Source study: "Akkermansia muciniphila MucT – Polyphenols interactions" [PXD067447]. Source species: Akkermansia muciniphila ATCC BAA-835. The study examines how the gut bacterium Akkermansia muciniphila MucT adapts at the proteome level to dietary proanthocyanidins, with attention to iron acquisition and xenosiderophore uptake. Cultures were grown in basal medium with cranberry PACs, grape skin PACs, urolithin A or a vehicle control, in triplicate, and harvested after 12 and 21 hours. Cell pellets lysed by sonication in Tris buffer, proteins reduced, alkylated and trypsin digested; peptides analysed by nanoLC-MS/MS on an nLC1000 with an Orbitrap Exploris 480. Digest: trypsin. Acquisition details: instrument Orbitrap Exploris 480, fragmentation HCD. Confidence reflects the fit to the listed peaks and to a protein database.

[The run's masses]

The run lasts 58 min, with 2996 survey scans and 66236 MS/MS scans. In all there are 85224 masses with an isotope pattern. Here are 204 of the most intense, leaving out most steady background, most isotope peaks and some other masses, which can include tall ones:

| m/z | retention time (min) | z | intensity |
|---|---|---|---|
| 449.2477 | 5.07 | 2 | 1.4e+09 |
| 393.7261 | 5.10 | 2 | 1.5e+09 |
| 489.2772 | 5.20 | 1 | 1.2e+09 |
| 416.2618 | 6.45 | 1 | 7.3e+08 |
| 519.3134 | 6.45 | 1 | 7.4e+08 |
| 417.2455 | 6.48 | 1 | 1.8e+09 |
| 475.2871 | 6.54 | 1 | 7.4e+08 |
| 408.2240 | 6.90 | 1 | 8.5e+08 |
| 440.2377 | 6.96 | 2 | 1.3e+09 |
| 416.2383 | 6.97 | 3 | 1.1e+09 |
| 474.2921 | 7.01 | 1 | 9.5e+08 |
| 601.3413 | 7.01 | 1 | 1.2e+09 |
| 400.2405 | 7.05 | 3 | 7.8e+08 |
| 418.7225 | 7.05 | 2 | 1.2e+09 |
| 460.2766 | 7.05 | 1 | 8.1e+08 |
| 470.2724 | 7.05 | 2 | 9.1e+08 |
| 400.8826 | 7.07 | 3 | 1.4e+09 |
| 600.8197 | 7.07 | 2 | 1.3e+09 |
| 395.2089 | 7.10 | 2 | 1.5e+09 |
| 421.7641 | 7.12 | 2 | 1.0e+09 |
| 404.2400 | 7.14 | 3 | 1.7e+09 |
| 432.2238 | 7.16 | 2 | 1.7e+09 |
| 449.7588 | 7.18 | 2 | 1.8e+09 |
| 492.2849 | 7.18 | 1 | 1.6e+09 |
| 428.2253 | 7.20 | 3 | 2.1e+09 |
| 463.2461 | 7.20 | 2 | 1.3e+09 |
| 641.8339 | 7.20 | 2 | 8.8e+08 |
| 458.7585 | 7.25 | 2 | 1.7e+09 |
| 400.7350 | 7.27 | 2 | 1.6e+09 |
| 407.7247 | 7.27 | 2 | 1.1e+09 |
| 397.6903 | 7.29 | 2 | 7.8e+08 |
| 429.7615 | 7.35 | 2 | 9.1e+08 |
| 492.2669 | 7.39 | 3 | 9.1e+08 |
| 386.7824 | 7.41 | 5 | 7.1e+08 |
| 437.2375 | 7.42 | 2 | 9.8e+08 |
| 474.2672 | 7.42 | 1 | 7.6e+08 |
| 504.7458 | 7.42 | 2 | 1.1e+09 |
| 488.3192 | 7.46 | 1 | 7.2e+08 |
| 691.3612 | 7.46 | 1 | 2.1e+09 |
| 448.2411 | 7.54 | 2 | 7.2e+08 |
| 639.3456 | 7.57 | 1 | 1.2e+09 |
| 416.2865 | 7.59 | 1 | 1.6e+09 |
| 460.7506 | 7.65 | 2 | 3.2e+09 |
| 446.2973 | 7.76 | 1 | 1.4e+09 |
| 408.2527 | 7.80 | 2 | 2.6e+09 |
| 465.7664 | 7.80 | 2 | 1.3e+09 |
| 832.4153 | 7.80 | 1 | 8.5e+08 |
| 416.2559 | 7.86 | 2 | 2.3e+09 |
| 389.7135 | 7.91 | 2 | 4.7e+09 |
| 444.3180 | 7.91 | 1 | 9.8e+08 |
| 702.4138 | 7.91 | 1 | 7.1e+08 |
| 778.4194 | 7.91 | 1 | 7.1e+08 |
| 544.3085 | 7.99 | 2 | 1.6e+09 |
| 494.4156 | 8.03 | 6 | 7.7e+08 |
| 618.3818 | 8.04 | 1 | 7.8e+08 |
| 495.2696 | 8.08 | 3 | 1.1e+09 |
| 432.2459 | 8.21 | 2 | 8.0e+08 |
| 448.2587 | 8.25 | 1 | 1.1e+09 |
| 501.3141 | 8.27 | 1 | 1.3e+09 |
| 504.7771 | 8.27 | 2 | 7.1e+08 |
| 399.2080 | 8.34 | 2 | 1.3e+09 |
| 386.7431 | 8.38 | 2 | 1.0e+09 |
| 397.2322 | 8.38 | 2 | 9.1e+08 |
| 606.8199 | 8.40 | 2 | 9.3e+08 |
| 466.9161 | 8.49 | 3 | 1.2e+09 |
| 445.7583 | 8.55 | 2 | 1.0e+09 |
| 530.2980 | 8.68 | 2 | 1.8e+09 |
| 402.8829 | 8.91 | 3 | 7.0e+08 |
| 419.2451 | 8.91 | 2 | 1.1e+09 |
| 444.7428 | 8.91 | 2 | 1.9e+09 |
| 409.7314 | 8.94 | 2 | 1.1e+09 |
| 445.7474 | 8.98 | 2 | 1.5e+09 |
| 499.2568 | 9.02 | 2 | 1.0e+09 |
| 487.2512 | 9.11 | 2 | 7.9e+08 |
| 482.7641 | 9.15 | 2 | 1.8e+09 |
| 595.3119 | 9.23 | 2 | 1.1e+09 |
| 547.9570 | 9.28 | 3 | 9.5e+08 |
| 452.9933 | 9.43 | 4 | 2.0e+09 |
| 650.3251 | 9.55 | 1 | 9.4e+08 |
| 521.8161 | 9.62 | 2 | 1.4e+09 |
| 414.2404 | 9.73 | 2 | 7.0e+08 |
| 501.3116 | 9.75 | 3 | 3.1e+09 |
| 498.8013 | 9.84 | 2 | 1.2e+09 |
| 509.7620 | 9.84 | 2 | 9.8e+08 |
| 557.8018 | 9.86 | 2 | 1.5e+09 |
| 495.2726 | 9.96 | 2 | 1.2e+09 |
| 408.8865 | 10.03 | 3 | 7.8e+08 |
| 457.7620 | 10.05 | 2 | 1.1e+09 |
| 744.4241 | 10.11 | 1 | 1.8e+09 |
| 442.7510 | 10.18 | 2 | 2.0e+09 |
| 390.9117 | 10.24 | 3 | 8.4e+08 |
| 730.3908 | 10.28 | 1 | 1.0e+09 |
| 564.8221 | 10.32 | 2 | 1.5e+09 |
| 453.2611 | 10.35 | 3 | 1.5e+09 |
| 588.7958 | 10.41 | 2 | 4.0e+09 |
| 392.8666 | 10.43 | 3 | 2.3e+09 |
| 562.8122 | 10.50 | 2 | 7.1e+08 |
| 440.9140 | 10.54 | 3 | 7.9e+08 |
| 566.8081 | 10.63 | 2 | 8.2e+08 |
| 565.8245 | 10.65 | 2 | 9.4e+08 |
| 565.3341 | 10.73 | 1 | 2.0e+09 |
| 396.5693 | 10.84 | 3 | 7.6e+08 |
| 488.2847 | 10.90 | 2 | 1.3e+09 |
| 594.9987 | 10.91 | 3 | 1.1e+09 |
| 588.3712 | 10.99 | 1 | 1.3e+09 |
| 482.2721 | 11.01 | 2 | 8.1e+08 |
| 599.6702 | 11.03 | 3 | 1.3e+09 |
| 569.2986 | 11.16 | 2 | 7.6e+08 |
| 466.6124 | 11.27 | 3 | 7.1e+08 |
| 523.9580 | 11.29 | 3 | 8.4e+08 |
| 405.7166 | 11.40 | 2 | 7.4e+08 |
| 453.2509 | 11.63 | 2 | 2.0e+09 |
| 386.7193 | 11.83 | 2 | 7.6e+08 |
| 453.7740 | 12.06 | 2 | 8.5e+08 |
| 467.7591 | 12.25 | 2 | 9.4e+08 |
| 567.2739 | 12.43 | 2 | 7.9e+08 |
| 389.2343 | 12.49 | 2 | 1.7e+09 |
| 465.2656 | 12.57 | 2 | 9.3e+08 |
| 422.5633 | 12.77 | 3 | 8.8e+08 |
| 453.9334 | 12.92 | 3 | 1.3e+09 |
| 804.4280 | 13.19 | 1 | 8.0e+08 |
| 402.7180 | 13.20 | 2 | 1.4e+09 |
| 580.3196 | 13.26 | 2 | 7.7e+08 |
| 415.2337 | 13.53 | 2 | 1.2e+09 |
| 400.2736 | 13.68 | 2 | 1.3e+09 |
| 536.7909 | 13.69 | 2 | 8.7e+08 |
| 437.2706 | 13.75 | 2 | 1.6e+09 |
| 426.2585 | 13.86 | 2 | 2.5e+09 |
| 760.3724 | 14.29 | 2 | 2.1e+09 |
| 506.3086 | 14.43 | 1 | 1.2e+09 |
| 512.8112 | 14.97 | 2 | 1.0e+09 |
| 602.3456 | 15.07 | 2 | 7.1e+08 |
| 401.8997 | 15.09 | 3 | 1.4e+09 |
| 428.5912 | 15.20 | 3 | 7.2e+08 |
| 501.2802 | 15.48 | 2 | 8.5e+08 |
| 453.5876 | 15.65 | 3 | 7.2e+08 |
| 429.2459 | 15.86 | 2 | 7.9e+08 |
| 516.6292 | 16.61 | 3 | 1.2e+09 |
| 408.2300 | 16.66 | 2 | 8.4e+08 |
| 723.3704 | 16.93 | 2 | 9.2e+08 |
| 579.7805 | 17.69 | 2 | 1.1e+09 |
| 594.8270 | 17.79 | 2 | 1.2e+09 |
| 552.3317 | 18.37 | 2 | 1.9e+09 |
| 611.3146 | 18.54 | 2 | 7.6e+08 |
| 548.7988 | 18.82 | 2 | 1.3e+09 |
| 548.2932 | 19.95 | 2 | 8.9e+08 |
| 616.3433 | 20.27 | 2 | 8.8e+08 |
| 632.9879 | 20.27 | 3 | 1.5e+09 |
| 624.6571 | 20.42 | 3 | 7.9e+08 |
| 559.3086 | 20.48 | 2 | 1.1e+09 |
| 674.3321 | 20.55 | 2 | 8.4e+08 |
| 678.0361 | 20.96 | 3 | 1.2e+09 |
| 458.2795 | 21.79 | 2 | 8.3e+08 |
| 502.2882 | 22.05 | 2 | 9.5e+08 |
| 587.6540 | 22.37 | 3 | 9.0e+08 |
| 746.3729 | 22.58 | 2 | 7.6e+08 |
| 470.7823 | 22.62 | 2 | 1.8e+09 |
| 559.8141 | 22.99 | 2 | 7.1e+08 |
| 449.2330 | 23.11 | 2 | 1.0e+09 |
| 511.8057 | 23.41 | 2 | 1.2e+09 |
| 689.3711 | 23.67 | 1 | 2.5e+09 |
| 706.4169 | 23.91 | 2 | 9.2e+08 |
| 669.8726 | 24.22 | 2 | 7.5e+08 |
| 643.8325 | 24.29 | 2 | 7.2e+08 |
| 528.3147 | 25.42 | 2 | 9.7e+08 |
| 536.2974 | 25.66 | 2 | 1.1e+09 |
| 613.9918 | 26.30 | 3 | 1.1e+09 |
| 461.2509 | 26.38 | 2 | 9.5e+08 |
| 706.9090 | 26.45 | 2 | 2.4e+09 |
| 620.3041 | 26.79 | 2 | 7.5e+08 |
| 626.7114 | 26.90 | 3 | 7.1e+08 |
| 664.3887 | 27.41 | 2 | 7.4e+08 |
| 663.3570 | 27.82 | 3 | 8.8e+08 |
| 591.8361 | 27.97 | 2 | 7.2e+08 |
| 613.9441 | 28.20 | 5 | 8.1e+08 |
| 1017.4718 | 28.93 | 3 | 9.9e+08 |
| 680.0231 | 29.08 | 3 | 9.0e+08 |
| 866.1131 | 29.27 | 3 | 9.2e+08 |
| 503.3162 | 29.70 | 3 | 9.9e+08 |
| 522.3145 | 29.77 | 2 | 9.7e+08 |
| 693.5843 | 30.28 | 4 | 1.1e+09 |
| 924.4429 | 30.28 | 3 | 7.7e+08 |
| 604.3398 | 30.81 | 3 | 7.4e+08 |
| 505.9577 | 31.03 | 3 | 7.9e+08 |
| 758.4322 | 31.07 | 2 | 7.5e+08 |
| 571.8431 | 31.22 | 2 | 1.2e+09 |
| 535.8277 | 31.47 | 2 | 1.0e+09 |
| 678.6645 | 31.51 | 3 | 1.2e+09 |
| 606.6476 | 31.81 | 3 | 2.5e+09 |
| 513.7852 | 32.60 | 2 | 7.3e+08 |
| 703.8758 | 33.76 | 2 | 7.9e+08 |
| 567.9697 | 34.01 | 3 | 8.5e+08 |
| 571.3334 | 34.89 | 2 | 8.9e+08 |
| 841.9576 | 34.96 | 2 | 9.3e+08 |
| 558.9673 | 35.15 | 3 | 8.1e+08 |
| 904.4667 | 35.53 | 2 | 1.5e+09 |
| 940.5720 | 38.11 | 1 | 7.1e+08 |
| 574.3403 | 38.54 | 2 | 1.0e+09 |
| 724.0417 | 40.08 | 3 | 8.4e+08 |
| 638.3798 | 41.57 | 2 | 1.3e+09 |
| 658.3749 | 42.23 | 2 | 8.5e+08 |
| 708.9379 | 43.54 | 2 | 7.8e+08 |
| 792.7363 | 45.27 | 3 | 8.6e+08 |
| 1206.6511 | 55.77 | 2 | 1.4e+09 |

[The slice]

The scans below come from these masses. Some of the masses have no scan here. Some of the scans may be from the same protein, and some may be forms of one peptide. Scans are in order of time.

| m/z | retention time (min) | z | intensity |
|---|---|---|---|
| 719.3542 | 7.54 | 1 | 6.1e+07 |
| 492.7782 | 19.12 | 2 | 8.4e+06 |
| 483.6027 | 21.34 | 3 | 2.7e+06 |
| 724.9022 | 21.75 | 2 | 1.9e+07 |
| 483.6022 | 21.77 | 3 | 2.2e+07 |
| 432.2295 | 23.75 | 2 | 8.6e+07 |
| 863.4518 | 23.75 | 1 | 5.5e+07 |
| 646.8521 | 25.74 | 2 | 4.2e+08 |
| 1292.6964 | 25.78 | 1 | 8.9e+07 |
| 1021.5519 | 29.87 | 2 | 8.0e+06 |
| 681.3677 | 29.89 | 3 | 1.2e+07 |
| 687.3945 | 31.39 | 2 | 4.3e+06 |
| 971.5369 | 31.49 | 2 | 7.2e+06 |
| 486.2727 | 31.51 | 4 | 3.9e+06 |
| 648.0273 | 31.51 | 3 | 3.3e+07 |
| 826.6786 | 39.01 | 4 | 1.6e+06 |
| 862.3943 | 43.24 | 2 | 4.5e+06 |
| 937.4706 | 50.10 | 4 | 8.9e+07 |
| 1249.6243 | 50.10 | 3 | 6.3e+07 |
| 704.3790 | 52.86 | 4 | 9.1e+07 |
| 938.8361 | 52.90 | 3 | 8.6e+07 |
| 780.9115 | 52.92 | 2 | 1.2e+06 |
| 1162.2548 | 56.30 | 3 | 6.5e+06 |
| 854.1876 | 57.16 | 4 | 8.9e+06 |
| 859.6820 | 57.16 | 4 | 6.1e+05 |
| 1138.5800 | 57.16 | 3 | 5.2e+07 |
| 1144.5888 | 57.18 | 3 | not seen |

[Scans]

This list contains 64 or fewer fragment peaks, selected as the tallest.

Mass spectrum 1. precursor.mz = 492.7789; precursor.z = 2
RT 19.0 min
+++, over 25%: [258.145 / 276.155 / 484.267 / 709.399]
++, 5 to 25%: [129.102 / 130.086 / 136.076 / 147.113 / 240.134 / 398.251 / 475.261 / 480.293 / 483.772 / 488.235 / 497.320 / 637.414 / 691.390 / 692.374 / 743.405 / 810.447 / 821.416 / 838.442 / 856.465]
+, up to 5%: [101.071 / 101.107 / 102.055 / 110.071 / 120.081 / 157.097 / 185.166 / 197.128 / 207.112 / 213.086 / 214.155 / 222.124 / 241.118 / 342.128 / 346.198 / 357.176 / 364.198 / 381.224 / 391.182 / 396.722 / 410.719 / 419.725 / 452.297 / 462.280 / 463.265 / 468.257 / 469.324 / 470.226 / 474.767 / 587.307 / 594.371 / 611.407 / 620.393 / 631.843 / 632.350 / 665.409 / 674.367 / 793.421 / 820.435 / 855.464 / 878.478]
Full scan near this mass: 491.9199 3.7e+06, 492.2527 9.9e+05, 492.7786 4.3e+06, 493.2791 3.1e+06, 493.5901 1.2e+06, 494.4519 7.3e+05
Matches:
#1 QLRVPDEK - 99%
Identified fragments: 147.11: y1 +K, 276.16: y2 +E, 391.18: y3 +D, 488.24: y4 +P, 587.31: y5 +V, 743.41: y6 +R, 398.25: b3 +QLR, 497.32: b4 +V, 594.37: b5 +P, 709.40: b6 +D, 838.44: b7 +E, 419.73: b7²⁺, 129.10: y1-H2O, 130.09: y1-NH3, 258.15: y2-H2O, 470.23: y4-H2O, 381.22: b3-NH3, 480.29: b4-NH3, 691.39: b6-H2O, 692.37: b6-NH3, 346.20: b6-H2O²⁺, 820.44: b7-H2O, 821.42: b7-NH3, 410.72: b7-H2O²⁺, 101.07: a1, 214.16: a2, 469.32: a4, 810.45: a7, 483.77: parent-H2O²⁺, 484.27: parent-NH3²⁺, 197.13: internal VP, 213.09: internal PD, 342.13: internal PDE, 468.26: internal RVPD, 101.11: imm. K, 102.06: imm. E

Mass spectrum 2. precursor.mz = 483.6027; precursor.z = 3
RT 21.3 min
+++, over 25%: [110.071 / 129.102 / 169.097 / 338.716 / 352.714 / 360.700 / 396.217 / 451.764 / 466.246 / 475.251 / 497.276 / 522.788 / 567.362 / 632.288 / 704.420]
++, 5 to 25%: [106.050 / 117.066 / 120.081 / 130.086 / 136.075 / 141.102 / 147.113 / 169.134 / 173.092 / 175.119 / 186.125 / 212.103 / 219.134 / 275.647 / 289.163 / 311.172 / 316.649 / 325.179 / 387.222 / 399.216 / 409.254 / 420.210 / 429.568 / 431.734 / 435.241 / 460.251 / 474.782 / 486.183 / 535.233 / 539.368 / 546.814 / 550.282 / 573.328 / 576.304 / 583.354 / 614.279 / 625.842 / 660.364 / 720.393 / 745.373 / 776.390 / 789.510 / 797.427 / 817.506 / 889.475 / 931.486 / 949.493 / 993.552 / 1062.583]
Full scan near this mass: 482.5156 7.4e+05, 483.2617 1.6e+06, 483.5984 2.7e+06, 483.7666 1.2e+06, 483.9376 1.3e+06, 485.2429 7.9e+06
Matches:
#1 RHGQAVAAASLPALS - 95%
Identified fragments: 106.05: y1 +S, 219.13: y2 +L, 387.22: y4 +PA, 550.28: b5, 275.65: b5²⁺, 325.18: b6²⁺ +V, 720.39: b7 +A, 360.70: b7²⁺, 396.22: b8²⁺ +A, 431.73: b9²⁺ +A, 949.49: b10 +S, 475.25: b10²⁺, 1062.58: b11 +L, 931.49: b10-H2O, 466.25: b10-H2O²⁺, 522.79: b11-H2O²⁺, 110.07: imm. H
Likely also present: PRLSIHLPDGSEK, 3+, precursor 483.60. Ions: 147.11: y1, 420.21: y4, 535.23: y5, 567.36: b5, 632.29: y6, 704.42: b6, 745.37: y7, 817.51: b7

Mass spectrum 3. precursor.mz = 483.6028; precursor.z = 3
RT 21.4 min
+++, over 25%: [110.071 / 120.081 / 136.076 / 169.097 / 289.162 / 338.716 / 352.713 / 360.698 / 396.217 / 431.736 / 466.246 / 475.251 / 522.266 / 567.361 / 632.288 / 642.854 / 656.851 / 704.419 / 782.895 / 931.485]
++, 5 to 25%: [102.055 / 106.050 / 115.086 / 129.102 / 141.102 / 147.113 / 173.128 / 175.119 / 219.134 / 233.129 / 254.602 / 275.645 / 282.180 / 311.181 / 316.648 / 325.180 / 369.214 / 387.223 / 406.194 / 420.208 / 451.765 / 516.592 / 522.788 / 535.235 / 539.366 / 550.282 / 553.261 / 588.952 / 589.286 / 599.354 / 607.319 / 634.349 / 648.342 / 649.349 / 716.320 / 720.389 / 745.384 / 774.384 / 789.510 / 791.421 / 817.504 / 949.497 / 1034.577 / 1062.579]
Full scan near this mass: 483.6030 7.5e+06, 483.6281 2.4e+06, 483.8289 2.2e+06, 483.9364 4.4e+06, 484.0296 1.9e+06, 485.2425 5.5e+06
Same precursor as scan 2 and at about the same time. Shared peaks include scan 2's b8²⁺, b9²⁺, b10, b10²⁺, b11, y1, y2 and y4.
Matches:
#1 RHGQAVAAASLPALS - 99%
Identified fragments: 106.05: y1 +S, 219.13: y2 +L, 387.22: y4 +PA, 550.28: b5, 275.65: b5²⁺, 649.35: b6 +V, 325.18: b6²⁺, 720.39: b7 +A, 360.70: b7²⁺, 791.42: b8 +A, 396.22: b8²⁺, 431.74: b9²⁺ +A, 949.50: b10 +S, 475.25: b10²⁺, 1062.58: b11 +L, 369.21: y4-H2O, 931.49: b10-H2O, 466.25: b10-H2O²⁺, 522.79: b11-H2O²⁺, 607.32: b13-NH3²⁺, 1034.58: a11, 282.18: internal LPA, 110.07: imm. H
Likely also present: PRLSIHLPDGSEK, 3+, precursor 483.60. Ions: 147.11: y1, 420.21: y4, 535.24: y5, 567.36: b5, 632.29: y6, 704.42: b6, 817.50: b7

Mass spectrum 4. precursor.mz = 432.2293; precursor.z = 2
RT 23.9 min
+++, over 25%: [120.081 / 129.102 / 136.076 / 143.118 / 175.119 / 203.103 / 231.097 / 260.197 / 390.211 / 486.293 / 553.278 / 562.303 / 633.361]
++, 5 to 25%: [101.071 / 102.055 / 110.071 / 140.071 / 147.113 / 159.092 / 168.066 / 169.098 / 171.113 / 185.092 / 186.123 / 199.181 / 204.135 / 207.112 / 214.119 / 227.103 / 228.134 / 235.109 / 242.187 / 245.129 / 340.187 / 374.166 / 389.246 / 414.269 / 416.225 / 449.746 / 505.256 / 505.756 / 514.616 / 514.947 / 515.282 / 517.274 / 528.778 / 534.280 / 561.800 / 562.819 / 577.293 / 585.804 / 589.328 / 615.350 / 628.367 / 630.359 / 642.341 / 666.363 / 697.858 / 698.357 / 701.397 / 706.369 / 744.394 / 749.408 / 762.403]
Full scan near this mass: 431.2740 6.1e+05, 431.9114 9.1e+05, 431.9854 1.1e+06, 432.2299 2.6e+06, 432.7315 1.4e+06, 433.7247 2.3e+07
Matches:
#1 TEFPELK - 99%
Identified fragments: 147.11: y1 +K, 260.20: y2 +L, 486.29: y4 +PE, 633.36: y5 +F, 762.40: y6 +E, 231.10: b2 +TE, 129.10: y1-H2O, 242.19: y2-H2O, 615.35: y5-H2O, 744.39: y6-H2O, 203.10: a2, 340.19: internal PEL, 102.06: imm. E, 120.08: imm. F

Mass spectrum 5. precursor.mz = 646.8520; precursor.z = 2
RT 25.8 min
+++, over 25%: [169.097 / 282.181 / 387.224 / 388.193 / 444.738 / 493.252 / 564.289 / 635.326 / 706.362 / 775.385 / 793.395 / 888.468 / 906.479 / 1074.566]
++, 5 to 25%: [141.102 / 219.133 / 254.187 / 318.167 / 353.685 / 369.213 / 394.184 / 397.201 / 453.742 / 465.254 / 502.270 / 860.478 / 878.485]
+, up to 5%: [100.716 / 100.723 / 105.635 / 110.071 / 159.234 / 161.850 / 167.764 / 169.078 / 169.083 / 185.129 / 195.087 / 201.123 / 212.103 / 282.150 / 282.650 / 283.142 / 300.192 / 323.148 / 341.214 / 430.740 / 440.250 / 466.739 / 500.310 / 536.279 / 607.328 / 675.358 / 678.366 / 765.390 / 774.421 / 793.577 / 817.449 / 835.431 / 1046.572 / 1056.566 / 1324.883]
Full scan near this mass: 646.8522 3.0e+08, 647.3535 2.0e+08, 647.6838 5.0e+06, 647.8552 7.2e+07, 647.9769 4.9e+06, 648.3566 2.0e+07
Relative to scan 2, this peptide measures about 156.10 Da lighter. The peaks in common include scan 2's y2 and y4. Shifted by that mass, divided by the ion's charge: that scan's b5 to 394.18 (b4 here), b7 to 564.29 (b6 here), b8²⁺ to 318.17 (b7²⁺ here), b9²⁺ to 353.69 (b8²⁺ here), b10 to 793.40 (b9 here).
Matches:
#1 HGQAVAAASLPALS - 99%
Identified fragments: 219.13: y2 +LS, 387.22: y4 +PA, 500.31: y5 +L, 195.09: b2 +HG, 323.15: b3 +Q, 394.18: b4 +A, 493.25: b5 +V, 564.29: b6 +A, 635.33: b7 +A, 318.17: b7²⁺, 706.36: b8 +A, 353.69: b8²⁺, 793.40: b9 +S, 397.20: b9²⁺, 906.48: b10 +L, 453.74: b10²⁺, 502.27: b11²⁺ +P, 1074.57: b12 +A, 201.12: y2-H2O, 369.21: y4-H2O, 775.39: b9-H2O, 388.19: b9-H2O²⁺, 888.47: b10-H2O, 444.74: b10-H2O²⁺, 1056.57: b12-H2O, 465.25: a5, 607.33: a7, 678.37: a8, 878.49: a10, 1046.57: a12, 141.10: internal PA-CO, 169.10: internal PA, 185.13: internal AL, 282.18: internal LPA, 110.07: imm. H

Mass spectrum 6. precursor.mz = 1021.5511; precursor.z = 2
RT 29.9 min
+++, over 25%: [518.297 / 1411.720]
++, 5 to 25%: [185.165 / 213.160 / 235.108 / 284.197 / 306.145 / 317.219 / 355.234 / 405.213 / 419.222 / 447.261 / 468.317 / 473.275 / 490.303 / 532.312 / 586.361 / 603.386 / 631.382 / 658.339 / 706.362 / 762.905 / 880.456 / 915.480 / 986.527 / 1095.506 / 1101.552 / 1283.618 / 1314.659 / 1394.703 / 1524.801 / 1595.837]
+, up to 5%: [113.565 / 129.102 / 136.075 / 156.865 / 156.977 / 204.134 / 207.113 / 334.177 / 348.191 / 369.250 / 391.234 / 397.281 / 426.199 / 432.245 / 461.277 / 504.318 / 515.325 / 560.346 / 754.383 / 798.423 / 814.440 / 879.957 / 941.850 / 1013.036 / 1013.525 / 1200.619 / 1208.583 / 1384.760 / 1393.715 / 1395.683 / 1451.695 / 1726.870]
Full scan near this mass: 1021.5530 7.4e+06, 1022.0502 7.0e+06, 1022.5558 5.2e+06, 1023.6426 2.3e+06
Matches:
#1 LVAYALPNVDATRPEDLGK - 99%
Identified fragments: 204.13: y2 +GK, 317.22: y3 +L, 432.25: y4 +D, 658.34: y6 +PE, 814.44: y7 +R, 915.48: y8 +T, 986.53: y9 +A, 1101.55: y10 +D, 1200.62: y11 +V, 1314.66: y12 +N, 1411.72: y13 +P, 706.36: y13²⁺, 1524.80: y14 +L, 762.91: y14²⁺, 1595.84: y15 +A, 798.42: y15²⁺, 879.96: y16²⁺ +Y, 213.16: b2 +LV, 284.20: b3 +A, 447.26: b4 +Y, 518.30: b5 +A, 631.38: b6 +L, 1384.76: b13, 129.10: y1-H2O, 1393.72: y13-H2O, 1394.70: y13-NH3, 185.17: a2, 490.30: a5, 603.39: a6, 1013.04: parent-NH3²⁺, 207.11: internal AY-CO, 235.11: internal AY, 306.15: internal AYA, 334.18: internal VAY, 348.19: internal YAL, 405.21: internal VAYA, 426.20: internal PNVD, 136.08: imm. Y, 880.46: y16²⁺ M+1

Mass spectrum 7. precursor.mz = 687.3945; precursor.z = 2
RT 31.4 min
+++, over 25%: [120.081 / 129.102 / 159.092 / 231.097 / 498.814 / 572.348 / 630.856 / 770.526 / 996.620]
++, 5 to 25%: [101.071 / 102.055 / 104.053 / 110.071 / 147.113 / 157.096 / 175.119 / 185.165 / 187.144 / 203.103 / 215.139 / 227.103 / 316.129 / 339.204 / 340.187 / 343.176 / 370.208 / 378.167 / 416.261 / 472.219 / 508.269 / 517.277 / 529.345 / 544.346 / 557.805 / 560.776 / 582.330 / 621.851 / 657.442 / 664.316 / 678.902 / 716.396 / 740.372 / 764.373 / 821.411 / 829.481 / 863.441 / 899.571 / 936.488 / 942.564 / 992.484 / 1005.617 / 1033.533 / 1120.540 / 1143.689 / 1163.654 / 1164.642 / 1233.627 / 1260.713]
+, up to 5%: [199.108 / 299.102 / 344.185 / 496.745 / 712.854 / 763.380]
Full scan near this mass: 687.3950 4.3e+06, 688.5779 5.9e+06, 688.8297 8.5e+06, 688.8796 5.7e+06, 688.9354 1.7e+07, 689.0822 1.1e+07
Compared with scan 4, this peptide measures about 510.33 Da heavier. Recurring here: that scan's b2. Moved by the same mass: that scan's y1 to 657.44 (y5 here), y2 to 770.53 (y6 here), y4 to 996.62 (y8 here), y5 to 1143.69 (y9 here).
Matches:
#1 TEFPELKIQLR - 99%
Identified fragments: 175.12: y1 +R, 416.26: y3 +QL, 529.35: y4 +I, 657.44: y5 +K, 770.53: y6 +L, 899.57: y7 +E, 996.62: y8 +P, 498.81: y8²⁺, 1143.69: y9 +F, 572.35: y9²⁺, 231.10: b2 +TE, 378.17: b3 +F, 203.10: a2, 199.11: internal PE-CO, 227.10: internal PE, 340.19: internal PEL, 101.07: imm. Q, 102.06: imm. E, 120.08: imm. F
Likely also present: YFRPAEVEQLLGDPTKAK, 3+, precursor 688.04. Ions: 147.11: y1, 544.35: y5, 716.40: y7, 764.37: b6, 829.48: y8, 863.44: b7, 942.56: y9, 992.48: b8, 1120.54: b9, 1233.63: b10

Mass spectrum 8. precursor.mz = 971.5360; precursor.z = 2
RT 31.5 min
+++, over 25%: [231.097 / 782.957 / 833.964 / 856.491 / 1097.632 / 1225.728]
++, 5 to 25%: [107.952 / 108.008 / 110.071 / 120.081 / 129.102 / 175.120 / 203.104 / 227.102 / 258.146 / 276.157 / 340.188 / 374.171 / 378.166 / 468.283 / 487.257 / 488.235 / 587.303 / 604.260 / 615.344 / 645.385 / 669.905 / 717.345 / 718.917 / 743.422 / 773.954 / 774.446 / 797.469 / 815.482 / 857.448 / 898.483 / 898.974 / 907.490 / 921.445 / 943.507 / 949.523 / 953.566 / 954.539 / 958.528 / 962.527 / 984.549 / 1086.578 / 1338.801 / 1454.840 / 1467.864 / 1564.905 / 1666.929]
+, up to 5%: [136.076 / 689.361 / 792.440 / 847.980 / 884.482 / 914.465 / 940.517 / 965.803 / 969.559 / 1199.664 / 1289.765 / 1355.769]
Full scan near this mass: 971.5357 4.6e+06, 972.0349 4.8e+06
Relative to scan 7, the neutral mass is about 568.28 Da heavier. The peaks in common include scan 7's b2 and b3. Shifted by that mass: that scan's y3 to 984.55 (y8 here), y4 to 1097.63 (y9 here), y5 to 1225.73 (y10 here), y6 to 1338.80 (y11 here), y7 to 1467.86 (y12 here).
Matches:
#1 TEFPELKIQLRVPDEK - 99%
Identified fragments: 276.16: y2 +EK, 488.24: y4 +PD, 587.30: y5 +V, 856.49: y7 +LR, 984.55: y8 +Q, 1097.63: y9 +I, 1225.73: y10 +K, 1338.80: y11 +L, 669.91: y11²⁺, 1467.86: y12 +E, 1564.91: y13 +P, 782.96: y13²⁺, 231.10: b2 +TE, 378.17: b3 +F, 604.26: b5 +PE, 717.35: b6 +L, 958.53: b8 +KI, 1086.58: b9 +Q, 1199.66: b10 +L, 1355.77: b11 +R, 1454.84: b12 +V, 1666.93: b14 +PD, 833.96: b14²⁺, 898.48: b15²⁺ +E, 129.10: y1-H2O, 258.15: y2-H2O, 773.95: y13-H2O²⁺, 774.45: y13-NH3²⁺, 847.98: y14-NH3²⁺, 940.52: b8-H2O, 718.92: b12-H2O²⁺, 203.10: a2, 962.53: parent-H2O²⁺, 227.10: internal PE, 340.19: internal PEL, 374.17: internal EFP, 468.28: internal PELK, 487.26: internal FPEL, 120.08: imm. F

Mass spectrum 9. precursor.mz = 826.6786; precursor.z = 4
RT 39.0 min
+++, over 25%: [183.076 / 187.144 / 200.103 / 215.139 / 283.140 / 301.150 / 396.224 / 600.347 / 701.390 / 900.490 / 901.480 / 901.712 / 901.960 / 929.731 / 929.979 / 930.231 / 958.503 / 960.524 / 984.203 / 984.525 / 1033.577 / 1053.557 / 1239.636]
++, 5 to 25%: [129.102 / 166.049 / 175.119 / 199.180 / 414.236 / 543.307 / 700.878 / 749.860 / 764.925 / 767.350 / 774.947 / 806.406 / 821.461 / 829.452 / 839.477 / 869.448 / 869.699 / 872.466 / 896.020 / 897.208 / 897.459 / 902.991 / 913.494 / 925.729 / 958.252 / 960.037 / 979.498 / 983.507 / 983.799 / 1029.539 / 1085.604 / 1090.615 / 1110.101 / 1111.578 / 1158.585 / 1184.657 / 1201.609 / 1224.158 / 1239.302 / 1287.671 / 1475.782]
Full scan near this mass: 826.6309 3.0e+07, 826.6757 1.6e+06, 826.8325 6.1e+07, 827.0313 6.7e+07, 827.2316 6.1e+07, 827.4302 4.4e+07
Matches: not identified

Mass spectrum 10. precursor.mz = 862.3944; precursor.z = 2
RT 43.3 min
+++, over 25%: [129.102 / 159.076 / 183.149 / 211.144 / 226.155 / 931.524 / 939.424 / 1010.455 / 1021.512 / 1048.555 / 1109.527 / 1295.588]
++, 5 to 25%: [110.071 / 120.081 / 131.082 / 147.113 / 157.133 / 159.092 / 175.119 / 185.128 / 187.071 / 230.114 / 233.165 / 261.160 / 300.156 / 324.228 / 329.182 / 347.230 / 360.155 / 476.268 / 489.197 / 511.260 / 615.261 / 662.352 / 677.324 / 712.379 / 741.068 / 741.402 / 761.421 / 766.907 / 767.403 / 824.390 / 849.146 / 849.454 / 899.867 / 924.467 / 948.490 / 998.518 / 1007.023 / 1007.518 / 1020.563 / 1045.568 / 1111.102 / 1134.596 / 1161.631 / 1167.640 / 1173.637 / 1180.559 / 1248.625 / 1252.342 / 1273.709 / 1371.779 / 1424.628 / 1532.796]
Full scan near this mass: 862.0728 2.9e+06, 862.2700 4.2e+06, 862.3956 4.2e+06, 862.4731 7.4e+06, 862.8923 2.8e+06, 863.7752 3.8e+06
Matches:
#1 DAIEDAVADFTANESR - 99%
Identified fragments: 175.12: y1 +R, 677.32: y6, 824.39: y7 +F, 939.42: y8 +D, 1010.46: y9 +A, 1109.53: y10 +V, 1180.56: y11 +A, 1295.59: y12 +D, 1424.63: y13 +E, 187.07: b2 +DA, 300.16: b3 +I, 615.26: b6 +EDA, 159.08: a2, 120.08: imm. F
Likely also present: TGAPILPLFRTNYGVPKPDKNKEHVPFDEIGIVWESIK, 5+, precursor 861.87. Ions: 147.11: y1, 230.11: b3, 347.23: y3, 662.35: y5, 761.42: y6, 931.52: y8, 1532.80: y13

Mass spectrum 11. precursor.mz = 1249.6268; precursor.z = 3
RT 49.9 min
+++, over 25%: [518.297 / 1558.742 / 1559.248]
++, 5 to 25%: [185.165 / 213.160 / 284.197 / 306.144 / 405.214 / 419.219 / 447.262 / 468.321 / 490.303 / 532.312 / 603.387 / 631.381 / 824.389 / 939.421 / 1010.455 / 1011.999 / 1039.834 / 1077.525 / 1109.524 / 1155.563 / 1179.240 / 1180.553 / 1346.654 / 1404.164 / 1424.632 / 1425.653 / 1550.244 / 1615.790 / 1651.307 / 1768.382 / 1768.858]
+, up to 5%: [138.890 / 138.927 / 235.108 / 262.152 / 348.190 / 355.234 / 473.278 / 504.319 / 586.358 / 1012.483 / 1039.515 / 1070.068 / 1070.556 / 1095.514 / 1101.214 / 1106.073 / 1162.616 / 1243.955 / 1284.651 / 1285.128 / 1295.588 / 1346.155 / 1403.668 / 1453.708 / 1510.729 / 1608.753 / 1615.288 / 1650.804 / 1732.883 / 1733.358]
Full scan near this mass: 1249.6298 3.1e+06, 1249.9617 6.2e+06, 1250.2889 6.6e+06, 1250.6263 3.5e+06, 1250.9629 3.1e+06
Compared with scan 6, the neutral mass is about 1704.77 Da heavier. Shared peaks include scan 6's b2, b3, b4, b5 and b6. Moved by the same mass, divided by the ion's charge: that scan's y13²⁺ to 1558.74 (y29²⁺ here), y14²⁺ to 1615.29 (y30²⁺ here), y15²⁺ to 1650.80 (y31²⁺ here).
Matches:
#1 LVAYALPNVDATRPEDLGKDAIEDAVADFTANESR - 90%
Identified fragments: 262.15: y2 +SR, 824.39: y7, 939.42: y8 +D, 1010.46: y9 +A, 1109.52: y10 +V, 1180.55: y11 +A, 1295.59: y12 +D, 1424.63: y13 +E, 1608.75: y15 +AI, 1346.16: y25²⁺, 1403.67: y26²⁺ +D, 1558.74: y29²⁺ +PNV, 1615.29: y30²⁺ +L, 1650.80: y31²⁺ +A, 213.16: b2 +LV, 284.20: b3 +A, 447.26: b4 +Y, 518.30: b5 +A, 631.38: b6 +L, 1070.07: b20²⁺, 1550.24: y29-NH3²⁺, 185.17: a2, 490.30: a5, 603.39: a6, 1243.96: parent-NH3³⁺, 306.14: internal AYA, 348.19: internal YAL, 405.21: internal VAYA, 1346.65: y25²⁺ M+1, 1404.16: y26²⁺ M+1

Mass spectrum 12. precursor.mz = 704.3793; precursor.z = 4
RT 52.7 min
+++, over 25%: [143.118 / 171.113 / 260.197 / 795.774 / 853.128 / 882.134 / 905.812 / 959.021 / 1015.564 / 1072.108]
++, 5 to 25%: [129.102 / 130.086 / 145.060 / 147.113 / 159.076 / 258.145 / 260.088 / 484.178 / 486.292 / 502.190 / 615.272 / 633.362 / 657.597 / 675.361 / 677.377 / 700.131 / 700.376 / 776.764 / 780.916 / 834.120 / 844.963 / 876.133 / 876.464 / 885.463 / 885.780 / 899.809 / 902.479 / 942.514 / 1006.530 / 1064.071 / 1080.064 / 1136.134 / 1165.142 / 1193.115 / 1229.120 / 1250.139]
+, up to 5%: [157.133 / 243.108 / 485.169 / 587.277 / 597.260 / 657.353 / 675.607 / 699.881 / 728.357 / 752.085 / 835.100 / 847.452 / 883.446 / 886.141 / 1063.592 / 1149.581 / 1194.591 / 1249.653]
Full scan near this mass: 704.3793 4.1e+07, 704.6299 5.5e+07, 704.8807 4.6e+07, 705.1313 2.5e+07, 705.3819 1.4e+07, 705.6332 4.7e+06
Relative to scan 4, this peptide measures about 1951.04 Da heavier. Shared peaks include scan 4's y1, y2, y4 and y5.
Matches:
#1 VASGDGGQIIIDKAEEVLRTEFPELK - 99%
Identified fragments: 147.11: y1 +K, 260.20: y2 +L, 486.29: y4 +PE, 633.36: y5 +F, 780.92: y13²⁺, 844.96: y14²⁺ +K, 902.48: y15²⁺ +D, 959.02: y16²⁺ +I, 1015.56: y17²⁺ +I, 677.38: y17³⁺, 1072.11: y18²⁺ +I, 1136.13: y19²⁺ +Q, 776.76: y20³⁺ +G, 795.77: y21³⁺ +G, 834.12: y22³⁺ +D, 853.13: y23³⁺ +G, 882.13: y24³⁺ +S, 905.81: y25³⁺ +A, 171.11: b2 +VA, 258.15: b3 +S, 129.10: y1-H2O, 130.09: y1-NH3, 1063.59: y18-NH3²⁺, 143.12: a2, 699.88: parent-H2O⁴⁺, 145.06: internal SG, 159.08: internal AS, 243.11: internal GGQ, 260.09: internal SGD, 700.13: parent-H2O⁴⁺ M+1, 700.38: parent-H2O⁴⁺ M+2

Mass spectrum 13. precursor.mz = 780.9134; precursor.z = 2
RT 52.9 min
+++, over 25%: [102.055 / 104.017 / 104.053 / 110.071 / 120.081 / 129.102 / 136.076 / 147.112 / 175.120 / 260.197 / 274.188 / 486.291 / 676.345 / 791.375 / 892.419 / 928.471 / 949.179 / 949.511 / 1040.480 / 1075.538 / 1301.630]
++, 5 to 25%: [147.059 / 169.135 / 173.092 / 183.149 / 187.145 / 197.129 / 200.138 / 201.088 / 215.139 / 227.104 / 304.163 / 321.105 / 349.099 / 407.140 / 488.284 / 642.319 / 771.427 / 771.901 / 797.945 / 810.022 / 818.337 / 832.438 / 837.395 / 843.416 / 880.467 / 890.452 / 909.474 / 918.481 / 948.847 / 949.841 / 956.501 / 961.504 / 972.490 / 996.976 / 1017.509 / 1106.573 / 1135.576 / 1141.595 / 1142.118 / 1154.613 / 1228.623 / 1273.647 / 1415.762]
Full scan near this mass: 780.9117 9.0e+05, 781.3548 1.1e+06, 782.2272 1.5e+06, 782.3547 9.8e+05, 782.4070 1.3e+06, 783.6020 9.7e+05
Against scan 4, the neutral mass is about 697.37 Da heavier. Recurring here: scan 4's y1, y2 and y4. Shifted by that mass: that scan's b2 to 928.47 (b8 here).
Matches:
#1 AEEVLRTEFPELK - 90%
Identified fragments: 147.11: y1 +K, 260.20: y2 +L, 486.29: y4 +PE, 201.09: b2 +AE, 928.47: b8, 1075.54: b9 +F, 1301.63: b11 +PE, 129.10: y1-H2O, 642.32: b11-H2O²⁺, 173.09: a2, 771.90: parent-H2O²⁺, 102.06: imm. E, 120.08: imm. F

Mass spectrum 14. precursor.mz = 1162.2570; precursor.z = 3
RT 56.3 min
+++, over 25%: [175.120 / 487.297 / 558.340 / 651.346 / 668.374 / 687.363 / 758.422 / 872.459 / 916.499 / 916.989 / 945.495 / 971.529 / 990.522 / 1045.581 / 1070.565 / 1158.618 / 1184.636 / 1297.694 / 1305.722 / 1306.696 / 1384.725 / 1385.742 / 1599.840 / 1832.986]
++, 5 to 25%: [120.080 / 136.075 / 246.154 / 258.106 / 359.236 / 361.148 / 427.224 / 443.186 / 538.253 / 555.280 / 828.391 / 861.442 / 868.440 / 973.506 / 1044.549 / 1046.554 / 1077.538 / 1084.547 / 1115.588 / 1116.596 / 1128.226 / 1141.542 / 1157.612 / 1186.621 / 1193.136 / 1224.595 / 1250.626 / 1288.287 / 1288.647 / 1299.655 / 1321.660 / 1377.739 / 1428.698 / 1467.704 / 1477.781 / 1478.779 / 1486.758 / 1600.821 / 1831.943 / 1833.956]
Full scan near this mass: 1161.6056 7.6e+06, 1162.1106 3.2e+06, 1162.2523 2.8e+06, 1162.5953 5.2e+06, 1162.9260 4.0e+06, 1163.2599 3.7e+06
Matches:
#1 GIANAQIAEC(+71.04)VGTVQEMVNTSINVVNAEAQLAR - 35%
Identified fragments: 175.12: y1 +R, 246.15: y2 +A, 359.24: y3 +L, 487.30: y4 +Q, 558.34: y5 +A, 758.42: y7 +AE, 872.46: y8 +N, 971.53: y9 +V, 1184.64: y11 +NV, 1599.84: y15, 427.22: b5, 555.28: b6 +Q, 668.37: b7 +I, 868.44: b9 +AE, 1299.66: b13, 1084.55: y20-H2O²⁺, 538.25: b6-NH3, 651.35: b7-NH3

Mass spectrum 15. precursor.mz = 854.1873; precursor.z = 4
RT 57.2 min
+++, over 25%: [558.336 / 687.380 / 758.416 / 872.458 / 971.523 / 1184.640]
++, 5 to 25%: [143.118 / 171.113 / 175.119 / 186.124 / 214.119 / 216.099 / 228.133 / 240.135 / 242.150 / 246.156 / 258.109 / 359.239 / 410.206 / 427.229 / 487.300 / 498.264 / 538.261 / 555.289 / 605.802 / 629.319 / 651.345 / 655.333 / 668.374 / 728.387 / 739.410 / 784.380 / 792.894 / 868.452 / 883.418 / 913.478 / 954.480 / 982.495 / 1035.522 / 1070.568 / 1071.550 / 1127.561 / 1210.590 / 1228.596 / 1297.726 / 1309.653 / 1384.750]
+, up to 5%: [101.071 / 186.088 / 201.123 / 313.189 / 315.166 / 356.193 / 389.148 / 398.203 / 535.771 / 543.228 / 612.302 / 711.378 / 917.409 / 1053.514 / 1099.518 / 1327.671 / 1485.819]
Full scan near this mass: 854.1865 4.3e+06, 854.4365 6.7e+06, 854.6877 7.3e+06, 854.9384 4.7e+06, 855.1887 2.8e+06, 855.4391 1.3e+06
Matches:
#1 GIANAQIAECVGTVQEMVNTSINVVNAEAQLAR - 99%
Identified fragments: 175.12: y1 +R, 246.16: y2 +A, 359.24: y3 +L, 487.30: y4 +Q, 558.34: y5 +A, 687.38: y6 +E, 758.42: y7 +A, 872.46: y8 +N, 971.52: y9 +V, 1184.64: y11 +NV, 1297.73: y12 +I, 1384.75: y13 +S, 171.11: b2 +GI, 242.15: b3 +A, 356.19: b4 +N, 427.23: b5 +A, 555.29: b6 +Q, 668.37: b7 +I, 739.41: b8 +A, 868.45: b9 +E, 1127.56: b12 +CVG, 1228.60: b13 +T, 1327.67: b14 +V, 1035.52: y19-NH3²⁺, 410.21: b5-NH3, 538.26: b6-NH3, 651.35: b7-NH3, 1053.51: b11-NH3, 1210.59: b13-H2O, 1309.65: b14-H2O, 143.12: a2, 186.09: internal AN, 186.12: internal VN-CO, 201.12: internal TV, 214.12: internal VN, 216.10: internal NT, 228.13: internal VQ, 258.11: internal QE, 313.19: internal AQI, 315.17: internal VNT, 389.15: internal QEM, 101.07: imm. Q

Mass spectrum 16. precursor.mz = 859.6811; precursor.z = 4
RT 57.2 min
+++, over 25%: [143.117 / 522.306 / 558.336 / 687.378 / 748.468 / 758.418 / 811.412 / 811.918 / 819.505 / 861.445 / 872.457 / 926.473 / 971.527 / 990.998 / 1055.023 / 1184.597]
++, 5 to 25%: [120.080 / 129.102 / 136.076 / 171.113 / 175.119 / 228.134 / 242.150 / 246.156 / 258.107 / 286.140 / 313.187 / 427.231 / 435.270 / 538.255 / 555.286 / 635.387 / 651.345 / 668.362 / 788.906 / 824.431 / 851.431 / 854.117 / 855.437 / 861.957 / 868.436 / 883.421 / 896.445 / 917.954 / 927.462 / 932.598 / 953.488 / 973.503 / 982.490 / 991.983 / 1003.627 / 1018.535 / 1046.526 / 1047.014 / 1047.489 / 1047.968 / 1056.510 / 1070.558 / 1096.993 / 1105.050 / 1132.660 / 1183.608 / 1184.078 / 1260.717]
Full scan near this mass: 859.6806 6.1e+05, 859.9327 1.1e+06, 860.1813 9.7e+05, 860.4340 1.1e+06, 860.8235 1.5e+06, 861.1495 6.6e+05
Matches: not identified

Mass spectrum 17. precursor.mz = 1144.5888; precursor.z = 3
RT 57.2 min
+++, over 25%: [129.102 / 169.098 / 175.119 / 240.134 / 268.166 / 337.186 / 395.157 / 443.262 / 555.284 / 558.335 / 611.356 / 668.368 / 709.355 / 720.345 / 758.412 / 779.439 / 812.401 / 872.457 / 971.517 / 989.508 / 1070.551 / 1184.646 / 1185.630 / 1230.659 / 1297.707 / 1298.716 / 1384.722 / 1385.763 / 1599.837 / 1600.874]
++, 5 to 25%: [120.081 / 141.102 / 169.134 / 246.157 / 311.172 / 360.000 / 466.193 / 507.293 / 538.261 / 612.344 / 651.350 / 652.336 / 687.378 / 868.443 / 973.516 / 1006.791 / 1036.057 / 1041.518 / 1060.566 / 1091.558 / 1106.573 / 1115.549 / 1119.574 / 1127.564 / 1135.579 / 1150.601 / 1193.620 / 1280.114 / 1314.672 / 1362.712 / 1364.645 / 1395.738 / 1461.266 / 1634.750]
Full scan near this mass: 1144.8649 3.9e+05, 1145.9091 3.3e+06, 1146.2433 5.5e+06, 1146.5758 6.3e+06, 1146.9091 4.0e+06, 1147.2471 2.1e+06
Matches:
#1 GIANAQIAECVGTVQEM(+15.99)VNTSINVVNAEAQLAR selected as M+2 - 85%
Identified fragments: 175.12: y1 +R, 246.16: y2 +A, 558.34: y5 +AQL, 687.38: y6 +E, 758.41: y7 +A, 872.46: y8 +N, 971.52: y9 +V, 1184.65: y11 +NV, 1297.71: y12 +I, 1599.84: y15 +NTS, 555.28: b6, 668.37: b7 +I, 868.44: b9 +AE, 1070.55: b11 +CV, 1127.56: b12 +G, 538.26: b6-NH3, 651.35: b7-NH3, 1298.72: y12 M+1

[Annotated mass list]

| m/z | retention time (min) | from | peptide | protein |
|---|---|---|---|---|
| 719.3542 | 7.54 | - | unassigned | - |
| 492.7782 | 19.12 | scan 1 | QLRVPDEK | ROK family protein (B2UPF0) |
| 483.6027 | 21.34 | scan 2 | RHGQAVAAASLPALS | ROK family protein (B2UPF0) |
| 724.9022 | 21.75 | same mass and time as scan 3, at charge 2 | RHGQAVAAASLPALS | ROK family protein (B2UPF0) |
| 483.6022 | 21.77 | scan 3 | RHGQAVAAASLPALS | ROK family protein (B2UPF0) |
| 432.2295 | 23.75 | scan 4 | TEFPELK | ROK family protein (B2UPF0) |
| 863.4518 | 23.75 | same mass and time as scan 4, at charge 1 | TEFPELK | ROK family protein (B2UPF0) |
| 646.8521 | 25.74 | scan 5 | HGQAVAAASLPALS | ROK family protein (B2UPF0) |
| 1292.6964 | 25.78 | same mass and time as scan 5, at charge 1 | HGQAVAAASLPALS | ROK family protein (B2UPF0) |
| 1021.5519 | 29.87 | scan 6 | LVAYALPNVDATRPEDLGK | MotA/TolQ/ExbB proton channel (B2UP16) |
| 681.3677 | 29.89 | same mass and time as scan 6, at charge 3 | LVAYALPNVDATRPEDLGK | MotA/TolQ/ExbB proton channel (B2UP16) |
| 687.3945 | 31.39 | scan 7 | TEFPELKIQLR | ROK family protein (B2UPF0) |
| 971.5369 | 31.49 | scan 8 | TEFPELKIQLRVPDEK | ROK family protein (B2UPF0) |
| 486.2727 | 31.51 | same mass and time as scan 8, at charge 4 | TEFPELKIQLRVPDEK | ROK family protein (B2UPF0) |
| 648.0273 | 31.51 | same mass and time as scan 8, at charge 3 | TEFPELKIQLRVPDEK | ROK family protein (B2UPF0) |
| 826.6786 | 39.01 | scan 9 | unassigned | - |
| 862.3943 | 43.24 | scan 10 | DAIEDAVADFTANESR | MotA/TolQ/ExbB proton channel (B2UP16) |
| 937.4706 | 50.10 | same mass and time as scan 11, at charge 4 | LVAYALPNVDATRPEDLGKDAIEDAVADFTANESR | MotA/TolQ/ExbB proton channel (B2UP16) |
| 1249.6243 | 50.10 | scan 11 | LVAYALPNVDATRPEDLGKDAIEDAVADFTANESR | MotA/TolQ/ExbB proton channel (B2UP16) |
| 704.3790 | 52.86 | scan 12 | VASGDGGQIIIDKAEEVLRTEFPELK | ROK family protein (B2UPF0) |
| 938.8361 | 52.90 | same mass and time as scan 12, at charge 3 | VASGDGGQIIIDKAEEVLRTEFPELK | ROK family protein (B2UPF0) |
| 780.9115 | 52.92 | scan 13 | AEEVLRTEFPELK | ROK family protein (B2UPF0) |
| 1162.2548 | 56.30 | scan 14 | GIANAQIAEC(+71.04)VGTVQEMVNTSINVVNAEAQLAR (only a guess) | MotA/TolQ/ExbB proton channel (B2UP16), if the peptide is right |
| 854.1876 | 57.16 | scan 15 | GIANAQIAECVGTVQEMVNTSINVVNAEAQLAR | MotA/TolQ/ExbB proton channel (B2UP16) |
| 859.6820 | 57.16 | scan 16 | unassigned | - |
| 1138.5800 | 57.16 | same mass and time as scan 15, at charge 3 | GIANAQIAECVGTVQEMVNTSINVVNAEAQLAR | MotA/TolQ/ExbB proton channel (B2UP16) |
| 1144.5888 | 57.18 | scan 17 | GIANAQIAECVGTVQEM(+15.99)VNTSINVVNAEAQLAR selected as M+2 | MotA/TolQ/ExbB proton channel (B2UP16) |

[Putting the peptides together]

- Scans 1, 2, 3, 4, 5, 7, 8, 12 and 13: 8 peptides of ROK family protein (Amuc_0590, B2UPF0). These scans cover residues 409-443 and 446-460 of its 460 residues.
- Scans 6, 10, 11, 15 and 17: 4 peptides of MotA/TolQ/ExbB proton channel (Amuc_0548, B2UP16). These scans cover residues 115-149 and 225-257 of its 263 residues. Scan 14 may belong here too.